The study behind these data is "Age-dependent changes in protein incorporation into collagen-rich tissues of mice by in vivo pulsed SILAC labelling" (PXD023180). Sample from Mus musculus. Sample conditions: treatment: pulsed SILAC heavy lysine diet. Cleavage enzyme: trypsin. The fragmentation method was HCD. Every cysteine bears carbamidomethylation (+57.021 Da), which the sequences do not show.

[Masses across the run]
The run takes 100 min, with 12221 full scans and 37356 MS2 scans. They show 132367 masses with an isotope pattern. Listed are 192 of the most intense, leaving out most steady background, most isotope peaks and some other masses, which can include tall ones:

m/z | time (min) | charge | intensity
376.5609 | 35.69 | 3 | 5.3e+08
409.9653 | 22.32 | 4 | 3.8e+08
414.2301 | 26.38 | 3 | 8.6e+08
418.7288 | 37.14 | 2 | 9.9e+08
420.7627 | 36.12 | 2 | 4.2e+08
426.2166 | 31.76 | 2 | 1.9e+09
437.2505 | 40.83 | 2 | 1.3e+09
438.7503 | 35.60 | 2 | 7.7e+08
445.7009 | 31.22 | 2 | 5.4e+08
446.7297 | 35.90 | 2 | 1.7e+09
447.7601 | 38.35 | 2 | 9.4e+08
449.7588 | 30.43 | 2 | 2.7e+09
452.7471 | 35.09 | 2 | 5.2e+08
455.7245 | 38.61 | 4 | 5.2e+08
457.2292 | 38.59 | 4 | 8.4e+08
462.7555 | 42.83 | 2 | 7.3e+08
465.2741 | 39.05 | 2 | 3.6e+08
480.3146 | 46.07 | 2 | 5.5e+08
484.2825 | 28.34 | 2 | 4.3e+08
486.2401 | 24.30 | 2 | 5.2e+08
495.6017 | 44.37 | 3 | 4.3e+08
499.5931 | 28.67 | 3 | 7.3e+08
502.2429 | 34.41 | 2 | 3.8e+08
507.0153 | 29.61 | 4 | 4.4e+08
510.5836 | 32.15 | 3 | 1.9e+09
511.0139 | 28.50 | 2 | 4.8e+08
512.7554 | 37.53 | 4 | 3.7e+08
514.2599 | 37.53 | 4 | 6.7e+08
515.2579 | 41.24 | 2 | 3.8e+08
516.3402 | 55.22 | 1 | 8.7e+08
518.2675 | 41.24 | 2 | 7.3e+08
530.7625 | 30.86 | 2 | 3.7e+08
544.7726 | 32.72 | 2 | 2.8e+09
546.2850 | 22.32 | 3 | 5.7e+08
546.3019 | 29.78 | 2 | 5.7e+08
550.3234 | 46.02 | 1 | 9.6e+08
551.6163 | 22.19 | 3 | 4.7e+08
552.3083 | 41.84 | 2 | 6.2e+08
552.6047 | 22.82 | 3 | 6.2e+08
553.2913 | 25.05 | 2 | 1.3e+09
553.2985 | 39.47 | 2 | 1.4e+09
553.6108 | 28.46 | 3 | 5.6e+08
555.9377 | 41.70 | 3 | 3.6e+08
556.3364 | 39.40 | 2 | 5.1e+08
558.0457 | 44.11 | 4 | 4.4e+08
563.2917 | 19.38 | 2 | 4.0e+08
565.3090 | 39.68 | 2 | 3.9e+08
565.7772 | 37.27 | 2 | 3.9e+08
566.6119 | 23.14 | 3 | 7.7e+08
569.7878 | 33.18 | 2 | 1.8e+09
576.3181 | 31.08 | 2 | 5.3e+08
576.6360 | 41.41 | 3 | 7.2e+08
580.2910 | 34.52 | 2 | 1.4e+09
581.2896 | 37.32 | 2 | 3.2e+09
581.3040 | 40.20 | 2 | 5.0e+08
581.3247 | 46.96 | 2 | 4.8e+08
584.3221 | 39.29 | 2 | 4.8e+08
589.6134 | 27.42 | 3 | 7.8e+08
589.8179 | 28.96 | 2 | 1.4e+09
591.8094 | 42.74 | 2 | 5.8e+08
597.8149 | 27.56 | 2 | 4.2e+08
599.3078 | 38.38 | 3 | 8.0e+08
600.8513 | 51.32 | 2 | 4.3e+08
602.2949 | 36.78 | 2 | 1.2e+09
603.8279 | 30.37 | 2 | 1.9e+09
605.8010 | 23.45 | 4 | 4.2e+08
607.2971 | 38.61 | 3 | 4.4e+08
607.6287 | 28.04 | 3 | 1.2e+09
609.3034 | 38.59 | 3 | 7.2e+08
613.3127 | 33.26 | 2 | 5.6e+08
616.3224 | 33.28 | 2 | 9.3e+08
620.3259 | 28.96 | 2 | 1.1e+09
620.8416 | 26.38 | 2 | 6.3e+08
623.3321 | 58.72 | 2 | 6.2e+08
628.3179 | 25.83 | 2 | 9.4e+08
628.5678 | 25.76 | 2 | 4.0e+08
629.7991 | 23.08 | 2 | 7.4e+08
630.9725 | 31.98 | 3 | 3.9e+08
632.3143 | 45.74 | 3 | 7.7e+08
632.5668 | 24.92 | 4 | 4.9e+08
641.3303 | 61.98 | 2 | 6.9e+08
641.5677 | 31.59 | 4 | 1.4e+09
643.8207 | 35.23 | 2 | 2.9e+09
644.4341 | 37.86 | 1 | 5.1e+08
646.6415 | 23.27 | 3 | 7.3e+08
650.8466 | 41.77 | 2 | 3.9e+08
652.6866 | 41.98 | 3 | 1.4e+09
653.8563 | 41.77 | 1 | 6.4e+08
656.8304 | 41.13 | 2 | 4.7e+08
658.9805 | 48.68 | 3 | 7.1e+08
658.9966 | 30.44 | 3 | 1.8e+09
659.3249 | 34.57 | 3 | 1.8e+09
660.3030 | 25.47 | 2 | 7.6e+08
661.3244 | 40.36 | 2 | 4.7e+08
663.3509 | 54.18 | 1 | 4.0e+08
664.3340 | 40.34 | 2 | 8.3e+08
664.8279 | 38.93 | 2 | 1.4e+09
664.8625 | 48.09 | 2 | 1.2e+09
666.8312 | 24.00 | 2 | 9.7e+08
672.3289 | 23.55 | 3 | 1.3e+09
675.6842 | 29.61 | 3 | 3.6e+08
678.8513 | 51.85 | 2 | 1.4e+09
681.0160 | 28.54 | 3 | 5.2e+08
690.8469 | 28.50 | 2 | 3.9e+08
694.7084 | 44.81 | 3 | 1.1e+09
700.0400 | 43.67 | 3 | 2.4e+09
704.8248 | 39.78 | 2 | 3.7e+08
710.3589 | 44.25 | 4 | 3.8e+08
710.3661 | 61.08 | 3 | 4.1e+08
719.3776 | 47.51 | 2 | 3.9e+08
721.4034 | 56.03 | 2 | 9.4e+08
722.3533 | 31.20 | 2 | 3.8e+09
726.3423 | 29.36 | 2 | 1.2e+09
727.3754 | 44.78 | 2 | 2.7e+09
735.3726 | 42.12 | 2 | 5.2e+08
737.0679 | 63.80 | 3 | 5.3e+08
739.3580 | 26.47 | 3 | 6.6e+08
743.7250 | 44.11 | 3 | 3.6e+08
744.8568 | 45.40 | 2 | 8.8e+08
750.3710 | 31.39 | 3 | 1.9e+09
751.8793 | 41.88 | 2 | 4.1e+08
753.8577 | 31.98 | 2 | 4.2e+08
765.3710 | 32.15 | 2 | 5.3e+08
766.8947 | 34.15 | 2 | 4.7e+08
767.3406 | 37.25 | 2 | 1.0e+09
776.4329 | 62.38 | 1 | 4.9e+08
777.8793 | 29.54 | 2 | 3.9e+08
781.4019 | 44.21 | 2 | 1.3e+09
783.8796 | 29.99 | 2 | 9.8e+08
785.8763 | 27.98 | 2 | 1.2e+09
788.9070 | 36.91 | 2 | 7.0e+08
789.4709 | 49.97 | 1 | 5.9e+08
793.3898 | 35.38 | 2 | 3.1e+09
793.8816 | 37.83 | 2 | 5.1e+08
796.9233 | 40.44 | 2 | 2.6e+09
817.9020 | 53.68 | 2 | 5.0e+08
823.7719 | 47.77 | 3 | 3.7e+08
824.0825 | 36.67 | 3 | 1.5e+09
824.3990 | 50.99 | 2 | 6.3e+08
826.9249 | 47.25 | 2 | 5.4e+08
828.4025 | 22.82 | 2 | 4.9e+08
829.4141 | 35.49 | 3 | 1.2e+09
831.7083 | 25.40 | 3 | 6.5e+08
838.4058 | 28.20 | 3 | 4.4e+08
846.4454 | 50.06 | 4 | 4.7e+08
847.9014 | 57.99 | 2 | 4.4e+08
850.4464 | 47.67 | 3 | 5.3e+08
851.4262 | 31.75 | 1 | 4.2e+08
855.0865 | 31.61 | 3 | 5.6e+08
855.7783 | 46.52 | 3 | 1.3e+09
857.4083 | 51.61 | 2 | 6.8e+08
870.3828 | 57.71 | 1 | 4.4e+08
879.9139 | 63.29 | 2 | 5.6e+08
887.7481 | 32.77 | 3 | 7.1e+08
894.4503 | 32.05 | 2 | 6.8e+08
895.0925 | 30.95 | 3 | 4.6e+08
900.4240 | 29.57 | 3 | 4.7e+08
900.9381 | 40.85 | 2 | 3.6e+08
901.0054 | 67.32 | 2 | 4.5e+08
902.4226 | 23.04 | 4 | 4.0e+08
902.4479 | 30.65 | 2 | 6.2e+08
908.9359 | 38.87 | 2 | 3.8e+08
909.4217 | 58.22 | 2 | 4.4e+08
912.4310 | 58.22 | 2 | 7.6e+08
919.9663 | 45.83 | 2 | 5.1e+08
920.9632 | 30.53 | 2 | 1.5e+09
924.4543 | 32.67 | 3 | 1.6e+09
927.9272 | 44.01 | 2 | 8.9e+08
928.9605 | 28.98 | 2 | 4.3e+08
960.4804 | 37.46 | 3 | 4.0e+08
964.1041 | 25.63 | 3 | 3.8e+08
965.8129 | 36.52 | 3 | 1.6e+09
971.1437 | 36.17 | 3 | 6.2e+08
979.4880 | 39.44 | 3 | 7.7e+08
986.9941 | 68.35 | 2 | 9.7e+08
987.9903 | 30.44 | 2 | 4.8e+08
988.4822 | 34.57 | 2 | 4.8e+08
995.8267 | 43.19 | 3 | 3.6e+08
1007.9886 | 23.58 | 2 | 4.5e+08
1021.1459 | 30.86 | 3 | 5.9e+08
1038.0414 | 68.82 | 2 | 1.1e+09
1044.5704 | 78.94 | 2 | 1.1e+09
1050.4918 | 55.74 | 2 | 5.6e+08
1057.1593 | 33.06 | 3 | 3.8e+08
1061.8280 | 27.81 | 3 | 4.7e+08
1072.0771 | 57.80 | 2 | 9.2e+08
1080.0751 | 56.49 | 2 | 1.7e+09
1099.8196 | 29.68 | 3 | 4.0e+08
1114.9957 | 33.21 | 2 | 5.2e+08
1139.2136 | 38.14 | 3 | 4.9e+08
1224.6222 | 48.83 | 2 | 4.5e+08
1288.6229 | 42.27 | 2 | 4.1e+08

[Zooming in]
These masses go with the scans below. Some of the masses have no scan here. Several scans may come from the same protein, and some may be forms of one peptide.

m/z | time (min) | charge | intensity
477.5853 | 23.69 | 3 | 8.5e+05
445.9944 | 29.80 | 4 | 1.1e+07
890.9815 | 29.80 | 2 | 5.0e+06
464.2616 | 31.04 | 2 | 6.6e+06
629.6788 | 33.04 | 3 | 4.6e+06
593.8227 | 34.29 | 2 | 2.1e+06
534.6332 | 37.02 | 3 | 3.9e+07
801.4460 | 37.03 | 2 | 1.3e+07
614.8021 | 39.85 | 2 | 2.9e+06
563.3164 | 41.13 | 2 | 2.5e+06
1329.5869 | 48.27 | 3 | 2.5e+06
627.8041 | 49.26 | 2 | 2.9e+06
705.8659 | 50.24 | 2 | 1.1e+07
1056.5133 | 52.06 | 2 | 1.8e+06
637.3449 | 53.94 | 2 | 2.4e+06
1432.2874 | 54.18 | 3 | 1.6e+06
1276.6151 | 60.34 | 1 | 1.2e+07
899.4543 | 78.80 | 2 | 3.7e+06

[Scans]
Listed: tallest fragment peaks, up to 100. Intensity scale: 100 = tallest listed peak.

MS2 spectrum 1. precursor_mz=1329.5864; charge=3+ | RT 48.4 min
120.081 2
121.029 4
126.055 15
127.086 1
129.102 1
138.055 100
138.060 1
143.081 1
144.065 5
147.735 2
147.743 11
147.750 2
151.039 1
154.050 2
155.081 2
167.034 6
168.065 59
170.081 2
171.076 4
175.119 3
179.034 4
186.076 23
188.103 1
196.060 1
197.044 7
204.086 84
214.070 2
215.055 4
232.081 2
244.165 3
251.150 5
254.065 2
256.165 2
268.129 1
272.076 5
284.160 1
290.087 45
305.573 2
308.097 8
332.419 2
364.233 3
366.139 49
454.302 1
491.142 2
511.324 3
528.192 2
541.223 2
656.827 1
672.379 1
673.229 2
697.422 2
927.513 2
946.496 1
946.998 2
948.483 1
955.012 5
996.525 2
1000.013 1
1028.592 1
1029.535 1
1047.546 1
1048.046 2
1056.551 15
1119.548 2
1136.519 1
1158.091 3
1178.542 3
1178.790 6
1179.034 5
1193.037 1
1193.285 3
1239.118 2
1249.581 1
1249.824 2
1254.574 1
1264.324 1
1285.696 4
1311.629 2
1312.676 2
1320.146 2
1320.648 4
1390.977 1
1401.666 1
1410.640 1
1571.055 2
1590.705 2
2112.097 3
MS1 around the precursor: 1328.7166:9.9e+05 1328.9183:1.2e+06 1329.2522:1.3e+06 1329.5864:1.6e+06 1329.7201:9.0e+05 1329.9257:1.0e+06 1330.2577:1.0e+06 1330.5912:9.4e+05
Peak identities:
244.165: y2
454.302: y4
511.324: y5
256.165: y5++
697.422: y7
927.513: y9
251.150: b2
364.233: b3
129.102: y1-H2O
138.055: HexNAc fragment oxonium
144.065: HexNAc fragment oxonium
168.065: HexNAc-2H2O oxonium
186.076: HexNAc-H2O oxonium
204.086: HexNAc oxonium
366.139: HexHexNAc oxonium
528.192: Hex2HexNAc oxonium
955.012: Y0++
1056.551: Y1++
1158.091: Y2++
1239.118: Y3++
1320.146: Y4++
2112.097: Y1
127.086: int. GP-CO
155.081: int. GP
1320.648: Y4++ 13C
Proposed peptides:
1) LHINYNNLTESVGPLPK, glycosylated (about 2077 Da of glycan, composition uncertain), taking the precursor as the M+1 isotope peak (0.90)
Protein: Lumican (Lum, P51885)

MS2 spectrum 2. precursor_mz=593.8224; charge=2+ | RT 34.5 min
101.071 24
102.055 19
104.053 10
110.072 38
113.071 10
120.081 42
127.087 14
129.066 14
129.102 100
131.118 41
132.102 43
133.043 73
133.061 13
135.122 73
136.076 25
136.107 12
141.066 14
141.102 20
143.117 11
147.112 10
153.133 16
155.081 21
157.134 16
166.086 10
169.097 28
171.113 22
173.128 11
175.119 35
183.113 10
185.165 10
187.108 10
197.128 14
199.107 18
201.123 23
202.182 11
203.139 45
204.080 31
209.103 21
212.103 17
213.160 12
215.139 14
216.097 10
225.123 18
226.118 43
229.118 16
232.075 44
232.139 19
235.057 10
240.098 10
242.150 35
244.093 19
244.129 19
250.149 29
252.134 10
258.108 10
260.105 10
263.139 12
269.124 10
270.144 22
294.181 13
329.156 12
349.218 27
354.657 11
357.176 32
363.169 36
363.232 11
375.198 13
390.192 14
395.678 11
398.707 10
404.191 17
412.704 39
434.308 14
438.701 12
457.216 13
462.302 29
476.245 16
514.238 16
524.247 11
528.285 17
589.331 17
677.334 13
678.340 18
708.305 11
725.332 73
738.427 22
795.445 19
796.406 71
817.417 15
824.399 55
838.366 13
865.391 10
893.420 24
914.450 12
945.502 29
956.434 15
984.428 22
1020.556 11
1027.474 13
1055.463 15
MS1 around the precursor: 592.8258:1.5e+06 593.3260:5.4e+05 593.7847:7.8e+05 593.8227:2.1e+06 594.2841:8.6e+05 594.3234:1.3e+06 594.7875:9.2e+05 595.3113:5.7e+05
Peak identities:
147.112: y1
375.198: y3
476.245: y4
589.331: y5
945.502: y8
242.150: b2
357.176: b3
129.102: y1-H2O
244.129: y2-NH3
225.123: b2-NH3
101.071: imm(Q)
Proposed peptides:
1) LQDLQLTNNK (0.80)
2) none of these (0.20)
Protein: Lumican (Lum, P51885), if the peptide is right

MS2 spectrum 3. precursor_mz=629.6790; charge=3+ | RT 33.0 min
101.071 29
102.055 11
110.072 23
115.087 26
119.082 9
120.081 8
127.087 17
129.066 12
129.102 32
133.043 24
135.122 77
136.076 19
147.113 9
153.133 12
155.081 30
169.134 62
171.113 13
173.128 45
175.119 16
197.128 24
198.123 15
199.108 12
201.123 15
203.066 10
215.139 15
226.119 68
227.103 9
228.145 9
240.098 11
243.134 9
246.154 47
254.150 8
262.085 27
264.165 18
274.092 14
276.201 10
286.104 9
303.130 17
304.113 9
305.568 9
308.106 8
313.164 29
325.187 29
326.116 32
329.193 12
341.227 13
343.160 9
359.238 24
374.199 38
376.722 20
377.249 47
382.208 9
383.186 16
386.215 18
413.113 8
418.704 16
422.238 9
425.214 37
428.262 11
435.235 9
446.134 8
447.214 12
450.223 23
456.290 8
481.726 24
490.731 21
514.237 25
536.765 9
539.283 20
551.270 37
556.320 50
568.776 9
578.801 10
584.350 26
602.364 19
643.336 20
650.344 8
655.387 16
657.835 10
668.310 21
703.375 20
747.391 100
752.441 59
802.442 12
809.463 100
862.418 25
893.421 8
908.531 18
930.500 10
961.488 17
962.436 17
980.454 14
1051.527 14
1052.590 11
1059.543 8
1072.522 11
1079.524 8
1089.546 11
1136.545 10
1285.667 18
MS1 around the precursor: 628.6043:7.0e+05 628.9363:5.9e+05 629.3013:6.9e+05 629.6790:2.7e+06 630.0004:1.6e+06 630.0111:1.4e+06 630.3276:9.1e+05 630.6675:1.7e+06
Peak identities:
153.133: y1
313.164: y2
450.223: y3
551.270: y4
650.344: y5
747.391: y6
374.199: y6++
862.418: y7
961.488: y8
1089.546: y9
1285.667: y11
643.336: y11++
264.165: b2
377.249: b3
602.364: b5
135.122: y1-H2O
1072.522: y9-NH3
536.765: y9-NH3++
246.154: b2-H2O
359.238: b3-H2O
456.290: b4-H2O
584.350: b5-H2O
908.531: b8-H2O
102.055: a1
325.187: int. QPV
343.160: int. QVD
422.238: int. PQPV
435.235: int. PVTH
539.283: int. PVQVD
101.071: imm(Q)
110.072: imm(H)
133.043: imm(C(cam))
Proposed peptides:
1) EK[+6.0201]LPQPVQVDPVTHCK[+6.0201] (0.99)
Protein: Integrin beta-1 (Itgb1, P09055)

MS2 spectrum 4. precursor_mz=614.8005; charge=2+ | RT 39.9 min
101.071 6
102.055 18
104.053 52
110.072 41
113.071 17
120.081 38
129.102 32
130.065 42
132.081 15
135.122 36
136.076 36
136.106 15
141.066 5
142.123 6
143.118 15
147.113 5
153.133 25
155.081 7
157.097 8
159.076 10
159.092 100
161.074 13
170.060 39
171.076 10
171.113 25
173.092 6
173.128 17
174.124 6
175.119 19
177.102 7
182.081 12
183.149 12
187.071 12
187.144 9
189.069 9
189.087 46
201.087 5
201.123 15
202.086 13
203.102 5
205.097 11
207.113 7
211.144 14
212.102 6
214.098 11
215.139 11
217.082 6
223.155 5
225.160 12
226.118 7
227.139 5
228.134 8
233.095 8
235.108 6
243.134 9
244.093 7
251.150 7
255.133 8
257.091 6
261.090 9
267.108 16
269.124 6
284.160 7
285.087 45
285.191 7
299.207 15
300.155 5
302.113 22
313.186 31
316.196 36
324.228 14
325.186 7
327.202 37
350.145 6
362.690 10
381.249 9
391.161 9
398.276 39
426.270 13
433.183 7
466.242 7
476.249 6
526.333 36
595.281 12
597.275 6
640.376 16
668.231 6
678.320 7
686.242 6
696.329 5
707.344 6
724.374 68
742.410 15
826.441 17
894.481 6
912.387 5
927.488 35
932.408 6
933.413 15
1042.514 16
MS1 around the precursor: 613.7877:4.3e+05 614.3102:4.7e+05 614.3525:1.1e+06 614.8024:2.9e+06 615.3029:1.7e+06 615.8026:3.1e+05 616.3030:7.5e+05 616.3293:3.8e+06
Peak identities:
153.133: y1
316.196: y2
526.333: y4
640.376: y5
826.441: y7
927.488: y8
1042.514: y9
302.113: b2
135.122: y1-H2O
136.106: y1-NH3
686.242: b6-NH3
325.186: int. NPI
102.055: imm(E)
136.076: imm(Y)
159.092: imm(W)
Proposed peptides:
1) WDTGENPIYK[+6.0201] (0.99)
Protein: Integrin beta-1 (Itgb1, P09055)

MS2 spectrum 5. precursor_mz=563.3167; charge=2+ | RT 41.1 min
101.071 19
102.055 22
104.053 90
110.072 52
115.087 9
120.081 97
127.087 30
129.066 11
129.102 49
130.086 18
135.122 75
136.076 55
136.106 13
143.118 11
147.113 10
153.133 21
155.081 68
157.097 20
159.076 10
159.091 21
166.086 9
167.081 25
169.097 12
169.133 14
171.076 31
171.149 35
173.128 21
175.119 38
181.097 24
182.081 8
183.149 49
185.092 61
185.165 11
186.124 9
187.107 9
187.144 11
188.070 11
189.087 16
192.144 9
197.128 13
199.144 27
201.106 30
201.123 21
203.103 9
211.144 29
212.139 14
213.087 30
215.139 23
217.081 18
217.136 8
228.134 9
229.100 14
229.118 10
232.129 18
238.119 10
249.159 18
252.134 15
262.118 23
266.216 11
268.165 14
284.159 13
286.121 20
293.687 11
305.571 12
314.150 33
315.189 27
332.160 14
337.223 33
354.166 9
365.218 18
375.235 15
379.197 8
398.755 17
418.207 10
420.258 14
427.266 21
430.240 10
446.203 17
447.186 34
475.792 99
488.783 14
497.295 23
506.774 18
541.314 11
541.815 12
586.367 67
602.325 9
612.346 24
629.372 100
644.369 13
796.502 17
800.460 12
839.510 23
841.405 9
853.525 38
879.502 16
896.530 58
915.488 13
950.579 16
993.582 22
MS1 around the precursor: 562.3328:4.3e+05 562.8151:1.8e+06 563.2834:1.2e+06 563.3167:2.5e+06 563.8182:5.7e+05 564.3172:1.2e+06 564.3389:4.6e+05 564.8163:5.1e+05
Peak identities:
153.133: y1
430.240: y3
644.369: y5
800.460: y7
915.488: y8
506.774: y9++
211.144: b2
135.122: y1-H2O
136.106: y1-NH3
183.149: a2
136.076: imm(Y)
Proposed peptides:
1) LPDGVTINYK[+6.0201] (0.85)
2) none of these (0.15)
Protein: Integrin beta-1 (Itgb1, P09055)

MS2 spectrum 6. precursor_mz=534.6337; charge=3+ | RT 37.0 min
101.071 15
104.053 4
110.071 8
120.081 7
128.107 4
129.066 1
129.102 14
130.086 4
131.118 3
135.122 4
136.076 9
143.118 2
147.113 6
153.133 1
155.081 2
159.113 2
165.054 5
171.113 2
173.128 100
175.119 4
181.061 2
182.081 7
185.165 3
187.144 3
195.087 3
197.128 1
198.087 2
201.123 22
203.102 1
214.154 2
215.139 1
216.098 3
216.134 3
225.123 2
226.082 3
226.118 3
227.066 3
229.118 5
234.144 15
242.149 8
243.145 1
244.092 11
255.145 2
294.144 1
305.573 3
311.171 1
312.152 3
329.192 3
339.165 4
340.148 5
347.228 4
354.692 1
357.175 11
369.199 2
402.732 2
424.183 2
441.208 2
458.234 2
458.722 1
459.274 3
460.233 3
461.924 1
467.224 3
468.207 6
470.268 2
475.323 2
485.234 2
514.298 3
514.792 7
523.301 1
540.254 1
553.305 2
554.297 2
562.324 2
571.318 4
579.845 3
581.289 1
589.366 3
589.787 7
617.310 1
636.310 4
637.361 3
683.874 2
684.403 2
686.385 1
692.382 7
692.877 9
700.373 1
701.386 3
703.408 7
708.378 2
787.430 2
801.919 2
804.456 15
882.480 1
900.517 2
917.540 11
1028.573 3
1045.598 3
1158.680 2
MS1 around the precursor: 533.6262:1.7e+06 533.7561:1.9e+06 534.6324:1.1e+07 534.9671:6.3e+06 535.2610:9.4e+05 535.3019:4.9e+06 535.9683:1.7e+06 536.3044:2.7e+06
Peak identities:
147.113: y1
234.144: y2
347.228: y3
475.323: y4
589.366: y5
703.408: y6
804.456: y7
402.732: y7++
917.540: y8
459.274: y8++
1045.598: y9
523.301: y9++
1158.680: y10
579.845: y10++
637.361: y11++
701.386: y12++
201.123: b2
129.102: y1-H2O
130.086: y1-NH3
216.134: y2-H2O
686.385: y6-NH3
787.430: y7-NH3
900.517: y8-NH3
1028.573: y9-NH3
514.298: y9-H2O++
514.792: y9-NH3++
692.382: y12-H2O++
692.877: y12-NH3++
311.171: b3-H2O
312.152: b3-NH3
173.128: a2
187.144: int. LT-CO
197.128: int. LT-H2O
198.087: int. TN-H2O
214.154: int. LQ-CO
215.139: int. LT
216.098: int. TN
229.118: int. DL
242.149: int. LQ
243.145: int. NK
244.092: int. QD
357.175: int. LQD
458.234: int. TNNK
470.268: int. NNKI
485.234: int. QDLQ
101.071: imm(Q)
Proposed peptides:
1) SLQDLQLTNNKISK (0.99)
Protein: Lumican (Lum, P51885)

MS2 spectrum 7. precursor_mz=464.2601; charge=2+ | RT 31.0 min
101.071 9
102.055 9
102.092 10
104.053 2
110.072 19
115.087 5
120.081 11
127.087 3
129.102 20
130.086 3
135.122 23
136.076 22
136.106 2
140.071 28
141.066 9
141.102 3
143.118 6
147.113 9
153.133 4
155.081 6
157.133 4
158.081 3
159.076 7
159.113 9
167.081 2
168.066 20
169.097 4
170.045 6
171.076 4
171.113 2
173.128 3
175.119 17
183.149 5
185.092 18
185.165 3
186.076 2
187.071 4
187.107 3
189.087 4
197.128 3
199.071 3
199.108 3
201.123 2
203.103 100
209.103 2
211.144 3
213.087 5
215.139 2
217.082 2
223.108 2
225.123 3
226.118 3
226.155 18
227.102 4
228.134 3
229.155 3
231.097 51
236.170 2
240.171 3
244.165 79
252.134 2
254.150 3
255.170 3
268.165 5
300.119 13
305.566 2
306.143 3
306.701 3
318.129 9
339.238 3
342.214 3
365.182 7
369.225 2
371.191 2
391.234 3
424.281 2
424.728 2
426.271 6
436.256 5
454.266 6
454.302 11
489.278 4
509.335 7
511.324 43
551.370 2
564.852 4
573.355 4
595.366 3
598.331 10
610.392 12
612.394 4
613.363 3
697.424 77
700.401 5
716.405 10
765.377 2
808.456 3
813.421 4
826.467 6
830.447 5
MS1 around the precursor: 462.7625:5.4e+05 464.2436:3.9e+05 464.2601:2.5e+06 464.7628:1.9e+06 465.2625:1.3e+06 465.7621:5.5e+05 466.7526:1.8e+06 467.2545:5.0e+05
Peak identities:
147.113: y1
244.165: y2
454.302: y4
511.324: y5
610.392: y6
697.424: y7
826.467: y8
231.097: b2
318.129: b3
129.102: y1-H2O
130.086: y1-NH3
226.155: y2-H2O
339.238: y3-H2O
808.456: y8-H2O
213.087: b2-H2O
300.119: b3-H2O
203.103: a2
127.087: int. GP-CO
155.081: int. GP
159.113: int. SV-CO
169.097: int. SV-H2O
183.149: int. PL-CO
187.107: int. SV
189.087: int. ES-CO
199.071: int. ES-H2O
211.144: int. PL
217.082: int. ES
254.150: int. VGP
268.165: int. GPL
102.055: imm(E)
Proposed peptides:
1) TESVGPLPK (0.99)
Protein: Lumican (Lum, P51885)

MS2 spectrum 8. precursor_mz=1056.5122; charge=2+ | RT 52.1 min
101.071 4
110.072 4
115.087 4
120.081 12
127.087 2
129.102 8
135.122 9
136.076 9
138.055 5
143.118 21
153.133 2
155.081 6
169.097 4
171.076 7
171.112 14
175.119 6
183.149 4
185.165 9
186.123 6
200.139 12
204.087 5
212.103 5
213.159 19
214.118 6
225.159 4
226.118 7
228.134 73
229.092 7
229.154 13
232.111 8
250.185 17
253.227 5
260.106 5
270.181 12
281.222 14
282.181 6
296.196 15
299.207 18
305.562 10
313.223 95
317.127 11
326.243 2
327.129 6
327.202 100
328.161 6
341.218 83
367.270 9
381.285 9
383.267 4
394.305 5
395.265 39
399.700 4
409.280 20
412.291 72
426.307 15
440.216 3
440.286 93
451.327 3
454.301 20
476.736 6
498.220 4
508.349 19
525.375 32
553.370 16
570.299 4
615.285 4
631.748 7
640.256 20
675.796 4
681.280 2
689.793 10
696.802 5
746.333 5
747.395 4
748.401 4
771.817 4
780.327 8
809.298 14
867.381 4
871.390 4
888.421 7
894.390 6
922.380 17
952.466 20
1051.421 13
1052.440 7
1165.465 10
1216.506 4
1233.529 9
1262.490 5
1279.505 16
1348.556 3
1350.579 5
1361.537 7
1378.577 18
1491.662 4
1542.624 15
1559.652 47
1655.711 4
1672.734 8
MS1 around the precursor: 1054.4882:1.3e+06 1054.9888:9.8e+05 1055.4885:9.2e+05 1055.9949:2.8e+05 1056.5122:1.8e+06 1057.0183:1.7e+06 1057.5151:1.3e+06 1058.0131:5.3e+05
Peak identities:
888.421: y7
1233.529: y10
1348.556: y11
1559.652: y13
780.327: y13++
1672.734: y14
171.112: b2
228.134: b3
341.218: b4
440.286: b5
553.370: b6
871.390: y7-NH3
1216.506: y10-NH3
1542.624: y13-NH3
771.817: y13-NH3++
1655.711: y14-NH3
143.118: a2
200.139: a3
313.223: a4
412.291: a5
525.375: a6
270.181: int. GIV
326.243: int. IVL
327.129: int. PND
327.202: int. GGIV
328.161: int. NNV
383.267: int. GIVL
440.216: int. LPND
101.071: imm(Q)
110.072: imm(H)
136.076: imm(Y)
Proposed peptides:
1) LGGIVLPNDGQCHLENNVY (0.90)
Protein: Integrin beta-1 (Itgb1, P09055)

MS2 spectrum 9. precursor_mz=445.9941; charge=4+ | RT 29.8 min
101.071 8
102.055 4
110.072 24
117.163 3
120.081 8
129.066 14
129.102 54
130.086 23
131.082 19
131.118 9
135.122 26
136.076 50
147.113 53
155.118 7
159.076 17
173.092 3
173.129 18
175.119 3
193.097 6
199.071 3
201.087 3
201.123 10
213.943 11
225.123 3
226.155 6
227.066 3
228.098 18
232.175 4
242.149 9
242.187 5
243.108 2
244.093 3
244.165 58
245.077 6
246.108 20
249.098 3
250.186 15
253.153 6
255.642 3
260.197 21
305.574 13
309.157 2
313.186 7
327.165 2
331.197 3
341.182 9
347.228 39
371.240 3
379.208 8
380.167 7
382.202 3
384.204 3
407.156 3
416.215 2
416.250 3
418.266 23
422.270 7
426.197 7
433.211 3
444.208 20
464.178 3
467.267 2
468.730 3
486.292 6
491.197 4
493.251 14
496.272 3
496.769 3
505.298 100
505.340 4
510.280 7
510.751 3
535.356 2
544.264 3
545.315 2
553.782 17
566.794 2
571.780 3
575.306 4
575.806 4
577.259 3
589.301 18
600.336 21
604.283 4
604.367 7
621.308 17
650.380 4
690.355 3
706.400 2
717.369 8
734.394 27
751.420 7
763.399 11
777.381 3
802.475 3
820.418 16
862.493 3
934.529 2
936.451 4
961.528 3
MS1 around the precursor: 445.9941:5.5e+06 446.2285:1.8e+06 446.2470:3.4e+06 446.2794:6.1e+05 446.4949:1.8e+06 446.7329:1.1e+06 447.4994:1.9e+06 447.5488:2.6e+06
Peak identities:
147.113: y1
260.197: y2
347.228: y3
418.266: y4
505.298: y5
253.153: y5++
604.367: y6
242.149: b2
379.208: b3
493.251: b4
621.308: b5
734.394: b6
862.493: b7
496.272: b8++
553.782: b9++
589.301: b10++
129.102: y1-H2O
130.086: y1-NH3
242.187: y2-H2O
201.123: y4-NH3++
225.123: b2-NH3
604.283: b5-NH3
717.369: b6-NH3
706.400: a6
131.082: int. SA-CO
159.076: int. SA
227.066: int. ED-H2O
228.098: int. SAS-H2O
243.108: int. NQ
245.077: int. ED
246.108: int. SAS
380.167: int. QHN
444.208: int. KEDA
101.071: imm(Q)
102.055: imm(E)
110.072: imm(H)
496.769: b8++ 13C
Proposed peptides:
1) LQHNQLKEDAVSASLK (0.99)
Protein: Lumican (Lum, P51885)

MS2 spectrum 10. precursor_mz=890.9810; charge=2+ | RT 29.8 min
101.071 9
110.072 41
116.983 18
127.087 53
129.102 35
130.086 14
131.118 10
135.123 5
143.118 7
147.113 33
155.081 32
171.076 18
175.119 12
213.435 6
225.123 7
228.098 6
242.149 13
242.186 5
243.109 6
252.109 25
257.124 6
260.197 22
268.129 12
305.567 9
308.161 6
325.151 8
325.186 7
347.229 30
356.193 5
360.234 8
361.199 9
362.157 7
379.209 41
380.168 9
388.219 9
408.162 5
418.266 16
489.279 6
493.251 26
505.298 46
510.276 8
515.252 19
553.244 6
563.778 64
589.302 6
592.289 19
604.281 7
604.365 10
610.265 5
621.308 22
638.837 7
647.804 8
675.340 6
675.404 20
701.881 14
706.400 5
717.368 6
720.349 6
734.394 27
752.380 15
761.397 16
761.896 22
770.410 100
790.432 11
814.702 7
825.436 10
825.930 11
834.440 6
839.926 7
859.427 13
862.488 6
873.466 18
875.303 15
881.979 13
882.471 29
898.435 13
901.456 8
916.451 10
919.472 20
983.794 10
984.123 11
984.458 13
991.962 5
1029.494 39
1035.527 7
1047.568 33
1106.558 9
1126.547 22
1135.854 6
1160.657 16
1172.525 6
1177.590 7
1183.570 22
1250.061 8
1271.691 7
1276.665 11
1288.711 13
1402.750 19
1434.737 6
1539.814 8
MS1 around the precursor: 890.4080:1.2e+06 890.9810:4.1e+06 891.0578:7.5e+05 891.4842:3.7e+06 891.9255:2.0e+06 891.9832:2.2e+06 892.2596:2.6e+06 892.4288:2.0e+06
The same neutral mass as scan 9, in a different charge state and at about the same time. Shared peaks include scan 9's b7, b10++, y1, y2, y3, y4, y5 and y6.
Peak identities:
147.113: y1
260.197: y2
347.229: y3
418.266: y4
505.298: y5
604.365: y6
675.404: y7
790.432: y8
919.472: y9
1047.568: y10
1160.657: y11
1288.711: y12
1402.750: y13
701.881: y13++
1539.814: y14
770.410: y14++
834.440: y15++
242.149: b2
379.209: b3
493.251: b4
621.308: b5
734.394: b6
862.488: b7
1106.558: b9
1177.590: b10
589.302: b10++
1276.665: b11
638.837: b11++
1434.737: b13
129.102: y1-H2O
130.086: y1-NH3
242.186: y2-H2O
901.456: y9-H2O
1271.691: y12-NH3
761.896: y14-NH3++
825.436: y15-H2O++
825.930: y15-NH3++
225.123: b2-NH3
361.199: b3-H2O
604.281: b5-NH3
717.368: b6-NH3
752.380: b14-H2O++
706.400: a6
881.979: parent-H2O++
882.471: parent-NH3++
243.109: int. NQ
252.109: int. HN
356.193: int. NQL
380.168: int. QHN
101.071: imm(Q)
110.072: imm(H)
Proposed peptides:
1) LQHNQLKEDAVSASLK (0.99)
Protein: Lumican (Lum, P51885)

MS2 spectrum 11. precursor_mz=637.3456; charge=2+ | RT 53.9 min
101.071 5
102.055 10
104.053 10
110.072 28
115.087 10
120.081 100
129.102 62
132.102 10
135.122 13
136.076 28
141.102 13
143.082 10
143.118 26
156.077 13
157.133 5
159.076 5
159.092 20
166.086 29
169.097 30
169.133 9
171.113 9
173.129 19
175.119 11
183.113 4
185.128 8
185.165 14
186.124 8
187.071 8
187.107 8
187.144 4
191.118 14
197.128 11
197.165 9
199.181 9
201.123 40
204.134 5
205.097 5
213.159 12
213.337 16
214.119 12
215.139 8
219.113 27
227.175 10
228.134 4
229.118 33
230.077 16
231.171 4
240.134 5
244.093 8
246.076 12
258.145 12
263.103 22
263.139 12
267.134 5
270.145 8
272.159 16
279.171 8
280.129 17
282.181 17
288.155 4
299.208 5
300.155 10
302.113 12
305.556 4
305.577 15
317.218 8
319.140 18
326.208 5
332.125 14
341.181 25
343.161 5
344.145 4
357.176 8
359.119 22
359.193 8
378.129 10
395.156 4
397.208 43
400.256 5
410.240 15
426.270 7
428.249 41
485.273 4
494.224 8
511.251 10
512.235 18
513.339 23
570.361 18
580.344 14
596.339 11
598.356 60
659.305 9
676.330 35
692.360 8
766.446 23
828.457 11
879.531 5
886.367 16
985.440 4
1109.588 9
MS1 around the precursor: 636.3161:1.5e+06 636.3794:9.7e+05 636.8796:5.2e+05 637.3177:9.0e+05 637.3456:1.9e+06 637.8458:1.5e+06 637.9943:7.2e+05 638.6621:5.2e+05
Peak identities:
166.086: y1
280.129: y2
395.156: y3
676.330: y6
171.113: b2
299.208: b3
428.249: b4
485.273: b5
598.356: b6
766.446: b8
879.531: b9
263.103: y2-NH3
378.129: y3-NH3
659.305: y6-NH3
282.181: b3-NH3
410.240: b4-H2O
580.344: b6-H2O
143.118: a2
400.256: a4
570.361: a6
300.155: int. EGI
343.161: int. LDN
397.208: int. EGIP
511.251: int. PALDN
102.055: imm(E)
120.081: imm(F)
Proposed peptides:
1) GLKEGIPALDNF (0.99)
Protein: Elongation factor 2 (Eef2, P58252)

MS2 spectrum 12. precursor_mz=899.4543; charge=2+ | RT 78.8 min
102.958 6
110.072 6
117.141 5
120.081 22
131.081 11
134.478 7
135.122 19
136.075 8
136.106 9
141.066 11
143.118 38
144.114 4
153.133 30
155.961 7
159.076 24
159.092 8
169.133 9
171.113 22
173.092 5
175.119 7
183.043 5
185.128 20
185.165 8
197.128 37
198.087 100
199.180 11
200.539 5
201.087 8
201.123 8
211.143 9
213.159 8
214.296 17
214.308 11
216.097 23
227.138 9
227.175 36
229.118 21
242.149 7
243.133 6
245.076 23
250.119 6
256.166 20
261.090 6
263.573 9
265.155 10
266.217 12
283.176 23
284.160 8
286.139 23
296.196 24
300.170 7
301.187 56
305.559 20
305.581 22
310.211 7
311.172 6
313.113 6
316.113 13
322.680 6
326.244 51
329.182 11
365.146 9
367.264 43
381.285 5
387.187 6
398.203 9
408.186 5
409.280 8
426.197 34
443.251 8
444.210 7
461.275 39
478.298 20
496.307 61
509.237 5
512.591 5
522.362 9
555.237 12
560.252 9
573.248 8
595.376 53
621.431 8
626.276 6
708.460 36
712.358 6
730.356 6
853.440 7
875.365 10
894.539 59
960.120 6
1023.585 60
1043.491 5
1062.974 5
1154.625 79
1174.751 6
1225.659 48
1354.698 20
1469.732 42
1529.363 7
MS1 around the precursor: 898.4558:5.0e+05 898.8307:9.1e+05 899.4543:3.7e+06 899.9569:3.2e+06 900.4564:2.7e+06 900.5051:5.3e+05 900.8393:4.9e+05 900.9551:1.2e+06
Peak identities:
153.133: y1
266.217: y2
367.264: y3
496.307: y4
595.376: y5
708.460: y6
894.539: y7
1023.585: y8
1154.625: y9
1225.659: y10
1354.698: y11
1469.732: y12
159.076: b2
216.097: b3
329.182: b4
444.210: b5
573.248: b6
135.122: y1-H2O
136.106: y1-NH3
478.298: y4-H2O
141.066: b2-H2O
198.087: b3-H2O
311.172: b4-H2O
426.197: b5-H2O
555.237: b6-H2O
626.276: b7-H2O
131.081: a2
301.187: a4
143.118: int. GL-CO
171.113: int. GL
173.092: int. EA-CO
185.165: int. LV-CO
201.087: int. EA
201.123: int. LD-CO
213.159: int. LV
229.118: int. LD
245.076: int. DE
261.090: int. ME
286.139: int. GLD
300.170: int. WL
316.113: int. DEA
387.187: int. TGLD
443.251: int. LVET
560.252: int. MEWL
159.092: imm(W)
Proposed peptides:
1) GTGLDEAMEWLVETLK[+6.0201] (0.99)
Protein: ADP-ribosylation factor-like protein 1 (Arl1, P61211)

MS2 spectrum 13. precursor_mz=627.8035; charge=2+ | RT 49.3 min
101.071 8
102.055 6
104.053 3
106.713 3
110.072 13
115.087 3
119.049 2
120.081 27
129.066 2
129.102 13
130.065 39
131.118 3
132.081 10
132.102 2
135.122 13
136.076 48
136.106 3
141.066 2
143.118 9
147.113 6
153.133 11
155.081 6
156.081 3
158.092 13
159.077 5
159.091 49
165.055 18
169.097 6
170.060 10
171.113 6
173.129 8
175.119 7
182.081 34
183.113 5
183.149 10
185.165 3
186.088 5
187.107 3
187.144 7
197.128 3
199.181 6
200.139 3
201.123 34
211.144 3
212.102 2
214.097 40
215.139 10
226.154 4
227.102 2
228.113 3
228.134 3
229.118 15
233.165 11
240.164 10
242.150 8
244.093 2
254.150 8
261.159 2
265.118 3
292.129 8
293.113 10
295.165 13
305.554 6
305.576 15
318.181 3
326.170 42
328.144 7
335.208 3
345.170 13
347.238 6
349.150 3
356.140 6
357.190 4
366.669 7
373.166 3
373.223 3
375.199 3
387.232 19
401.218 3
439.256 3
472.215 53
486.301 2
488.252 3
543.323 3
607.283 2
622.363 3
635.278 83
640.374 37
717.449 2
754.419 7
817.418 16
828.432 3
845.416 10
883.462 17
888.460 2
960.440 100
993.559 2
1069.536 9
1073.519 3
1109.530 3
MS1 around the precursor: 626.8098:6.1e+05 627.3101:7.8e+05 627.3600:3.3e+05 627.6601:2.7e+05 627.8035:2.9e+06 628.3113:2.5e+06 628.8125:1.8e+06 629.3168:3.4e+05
Peak identities:
182.081: y1
295.165: y2
357.190: b3
472.215: b4
635.278: b5
366.669: b6++
845.416: b7
960.440: b8
1073.519: b9
607.283: a5
817.418: a7
326.170: int. PID
439.256: int. PIDL
102.055: imm(E)
136.076: imm(Y)
Proposed peptides:
1) RAEDYPIDLY (0.99)
Protein: Integrin beta-1 (Itgb1, P09055)

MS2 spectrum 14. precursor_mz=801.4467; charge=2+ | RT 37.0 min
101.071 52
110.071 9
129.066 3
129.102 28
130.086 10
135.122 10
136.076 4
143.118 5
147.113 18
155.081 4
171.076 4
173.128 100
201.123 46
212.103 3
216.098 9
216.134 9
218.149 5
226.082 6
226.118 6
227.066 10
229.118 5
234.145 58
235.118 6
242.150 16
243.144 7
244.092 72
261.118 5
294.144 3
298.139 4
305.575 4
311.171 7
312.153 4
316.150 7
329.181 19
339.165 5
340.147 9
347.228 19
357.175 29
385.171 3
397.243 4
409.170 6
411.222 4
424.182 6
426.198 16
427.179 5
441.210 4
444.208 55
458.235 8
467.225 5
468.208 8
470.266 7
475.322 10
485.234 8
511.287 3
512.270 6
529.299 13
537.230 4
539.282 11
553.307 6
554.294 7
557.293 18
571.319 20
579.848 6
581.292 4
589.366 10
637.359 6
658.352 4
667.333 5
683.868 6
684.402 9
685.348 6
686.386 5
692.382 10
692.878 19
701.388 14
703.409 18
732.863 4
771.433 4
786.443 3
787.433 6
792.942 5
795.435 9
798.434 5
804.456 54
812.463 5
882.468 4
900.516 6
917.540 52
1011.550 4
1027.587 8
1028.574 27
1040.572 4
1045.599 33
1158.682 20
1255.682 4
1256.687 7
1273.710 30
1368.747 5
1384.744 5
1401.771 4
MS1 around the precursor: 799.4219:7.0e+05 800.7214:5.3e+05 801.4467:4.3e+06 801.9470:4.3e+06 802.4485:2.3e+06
Same neutral mass as scan 6, in a different charge state and at about the same time. Recurring here: scan 6's y6, y7, y8, y9, y10, y10++, y11++ and y12++.
Peak identities:
147.113: y1
234.145: y2
347.228: y3
475.322: y4
589.366: y5
703.409: y6
804.456: y7
917.540: y8
1045.599: y9
1158.682: y10
579.848: y10++
1273.710: y11
637.359: y11++
1401.771: y12
701.388: y12++
201.123: b2
329.181: b3
444.208: b4
557.293: b5
685.348: b6
798.434: b7
1368.747: b12
129.102: y1-H2O
130.086: y1-NH3
216.134: y2-H2O
686.386: y6-NH3
786.443: y7-H2O
787.433: y7-NH3
900.516: y8-NH3
1027.587: y9-H2O
1028.574: y9-NH3
1256.687: y11-NH3
1384.744: y12-NH3
692.382: y12-H2O++
692.878: y12-NH3++
311.171: b3-H2O
312.153: b3-NH3
426.198: b4-H2O
427.179: b4-NH3
539.282: b5-H2O
173.128: a2
529.299: a5
216.098: int. TN
229.118: int. DL
242.150: int. LQ
243.144: int. NK
244.092: int. QD
357.175: int. LQD
458.235: int. TNNK
485.234: int. QDLQ
101.071: imm(Q)
Proposed peptides:
1) SLQDLQLTNNKISK (0.99)
Protein: Lumican (Lum, P51885)

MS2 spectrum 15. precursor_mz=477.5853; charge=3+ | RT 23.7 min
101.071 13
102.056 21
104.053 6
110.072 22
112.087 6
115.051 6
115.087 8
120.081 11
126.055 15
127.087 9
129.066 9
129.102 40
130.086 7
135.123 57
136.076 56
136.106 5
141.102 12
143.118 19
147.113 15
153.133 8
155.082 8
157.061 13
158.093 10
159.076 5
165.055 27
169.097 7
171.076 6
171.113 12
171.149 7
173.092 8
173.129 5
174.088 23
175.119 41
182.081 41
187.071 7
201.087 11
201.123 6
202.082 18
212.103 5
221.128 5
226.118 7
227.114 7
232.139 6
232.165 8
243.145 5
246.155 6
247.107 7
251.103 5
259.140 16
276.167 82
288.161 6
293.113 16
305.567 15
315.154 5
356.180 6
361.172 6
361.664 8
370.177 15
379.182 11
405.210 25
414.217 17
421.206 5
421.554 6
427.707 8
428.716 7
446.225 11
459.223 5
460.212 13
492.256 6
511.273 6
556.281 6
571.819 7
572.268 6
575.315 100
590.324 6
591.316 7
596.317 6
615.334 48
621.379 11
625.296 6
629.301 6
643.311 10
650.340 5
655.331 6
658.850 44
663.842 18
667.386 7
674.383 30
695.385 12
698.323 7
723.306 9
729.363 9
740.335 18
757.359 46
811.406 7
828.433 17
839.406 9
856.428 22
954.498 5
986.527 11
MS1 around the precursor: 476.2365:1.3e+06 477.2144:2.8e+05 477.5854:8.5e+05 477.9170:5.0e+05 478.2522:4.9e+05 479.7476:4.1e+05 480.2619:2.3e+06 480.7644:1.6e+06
Peak identities:
175.119: y1
276.167: y2
405.210: y3
575.315: y5
288.161: y5++
674.383: y6
986.527: y9
571.819: y10++
615.334: y11++
658.850: y12++
202.082: b2
629.301: b6
315.154: b6++
757.359: b7
379.182: b7++
856.428: b8
428.716: b8++
158.093: y1-NH3
259.140: y2-NH3
459.223: y4-NH3
650.340: y12-NH3++
740.335: b7-NH3
370.177: b7-H2O++
839.406: b8-NH3
174.088: a2
729.363: a7
828.433: a8
143.118: int. VA-CO
171.113: int. VA
173.092: int. AE-CO
201.087: int. AE
101.071: imm(Q)
102.056: imm(E)
112.087: imm(R-NH3)
Proposed peptides:
1) NSSRPSQVVAETR (0.99)
Protein: Elongation factor 2 (Eef2, P58252)

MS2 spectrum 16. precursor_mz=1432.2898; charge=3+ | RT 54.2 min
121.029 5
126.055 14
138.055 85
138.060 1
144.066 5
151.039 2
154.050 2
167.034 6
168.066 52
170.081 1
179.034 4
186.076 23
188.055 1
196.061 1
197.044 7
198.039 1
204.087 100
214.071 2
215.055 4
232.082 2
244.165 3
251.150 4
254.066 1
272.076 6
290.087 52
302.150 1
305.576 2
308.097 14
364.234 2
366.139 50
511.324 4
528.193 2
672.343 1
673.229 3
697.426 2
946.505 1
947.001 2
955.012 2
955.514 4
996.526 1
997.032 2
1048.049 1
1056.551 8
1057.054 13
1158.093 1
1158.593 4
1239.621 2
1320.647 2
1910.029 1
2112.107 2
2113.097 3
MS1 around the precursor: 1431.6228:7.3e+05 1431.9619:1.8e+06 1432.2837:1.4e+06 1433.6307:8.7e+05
Peak identities:
244.165: y2
511.324: y5
697.426: y7
251.150: b2
364.234: b3
138.055: HexNAc fragment oxonium
144.066: HexNAc fragment oxonium
168.066: HexNAc-2H2O oxonium
186.076: HexNAc-H2O oxonium
204.087: HexNAc oxonium
366.139: HexHexNAc oxonium
528.193: Hex2HexNAc oxonium
955.012: Y0++
1056.551: Y1++
1158.093: Y2++
2112.107: Y1
955.514: Y0++ 13C
1057.054: Y1++ 13C
2113.097: Y1 13C
Proposed peptides:
1) LHINYNNLTESVGPLPK, glycosylated (about 2385 Da of glycan, composition uncertain), taking the precursor as the M+1 isotope peak (0.90)
Protein: Lumican (Lum, P51885)

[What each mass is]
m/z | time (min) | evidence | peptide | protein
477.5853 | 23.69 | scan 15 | NSSRPSQVVAETR | Eef2
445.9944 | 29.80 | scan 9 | LQHNQLKEDAVSASLK | Lum
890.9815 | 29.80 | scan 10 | LQHNQLKEDAVSASLK | Lum
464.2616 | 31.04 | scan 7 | TESVGPLPK | Lum
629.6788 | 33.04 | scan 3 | EK[+6.0201]LPQPVQVDPVTHCK[+6.0201] | Itgb1
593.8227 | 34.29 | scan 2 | LQDLQLTNNK (uncertain) | Lum, if the peptide is right
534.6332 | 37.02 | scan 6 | SLQDLQLTNNKISK | Lum
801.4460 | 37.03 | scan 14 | SLQDLQLTNNKISK | Lum
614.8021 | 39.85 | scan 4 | WDTGENPIYK[+6.0201] | Itgb1
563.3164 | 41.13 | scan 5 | LPDGVTINYK[+6.0201] | Itgb1
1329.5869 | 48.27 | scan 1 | LHINYNNLTESVGPLPK, glycosylated (about 2077 Da of glycan, composition uncertain), taking the precursor as the M+1 isotope peak | Lum
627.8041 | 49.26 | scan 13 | RAEDYPIDLY | Itgb1
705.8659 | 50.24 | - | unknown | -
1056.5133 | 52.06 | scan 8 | LGGIVLPNDGQCHLENNVY | Itgb1
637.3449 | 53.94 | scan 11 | GLKEGIPALDNF | Eef2
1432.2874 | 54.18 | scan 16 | LHINYNNLTESVGPLPK plus an N-glycan near 2385 Da; its composition is open, taking the precursor as the M+1 isotope peak | Lum
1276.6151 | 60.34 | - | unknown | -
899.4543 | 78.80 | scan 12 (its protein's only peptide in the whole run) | GTGLDEAMEWLVETLK[+6.0201] | Arl1 (rests on one peptide)

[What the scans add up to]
- Scans 1, 6, 7, 9, 10, 14 and 16: 4 peptides of Lumican (Lum, P51885). These scans cover residues 121-151 and 166-181 of its 338 residues. Scan 2 may belong here too.
- Scans 3, 4, 5, 8 and 13: 5 peptides of Integrin beta-1 (Itgb1, P09055). These scans cover residues 137-146, 290-308, 389-398, 677-692 and 775-784 of its 798 residues.
- Scans 11 and 15: 2 peptides of Elongation factor 2 (Eef2, P58252). These scans cover residues 827-839 and 843-854 of its 858 residues.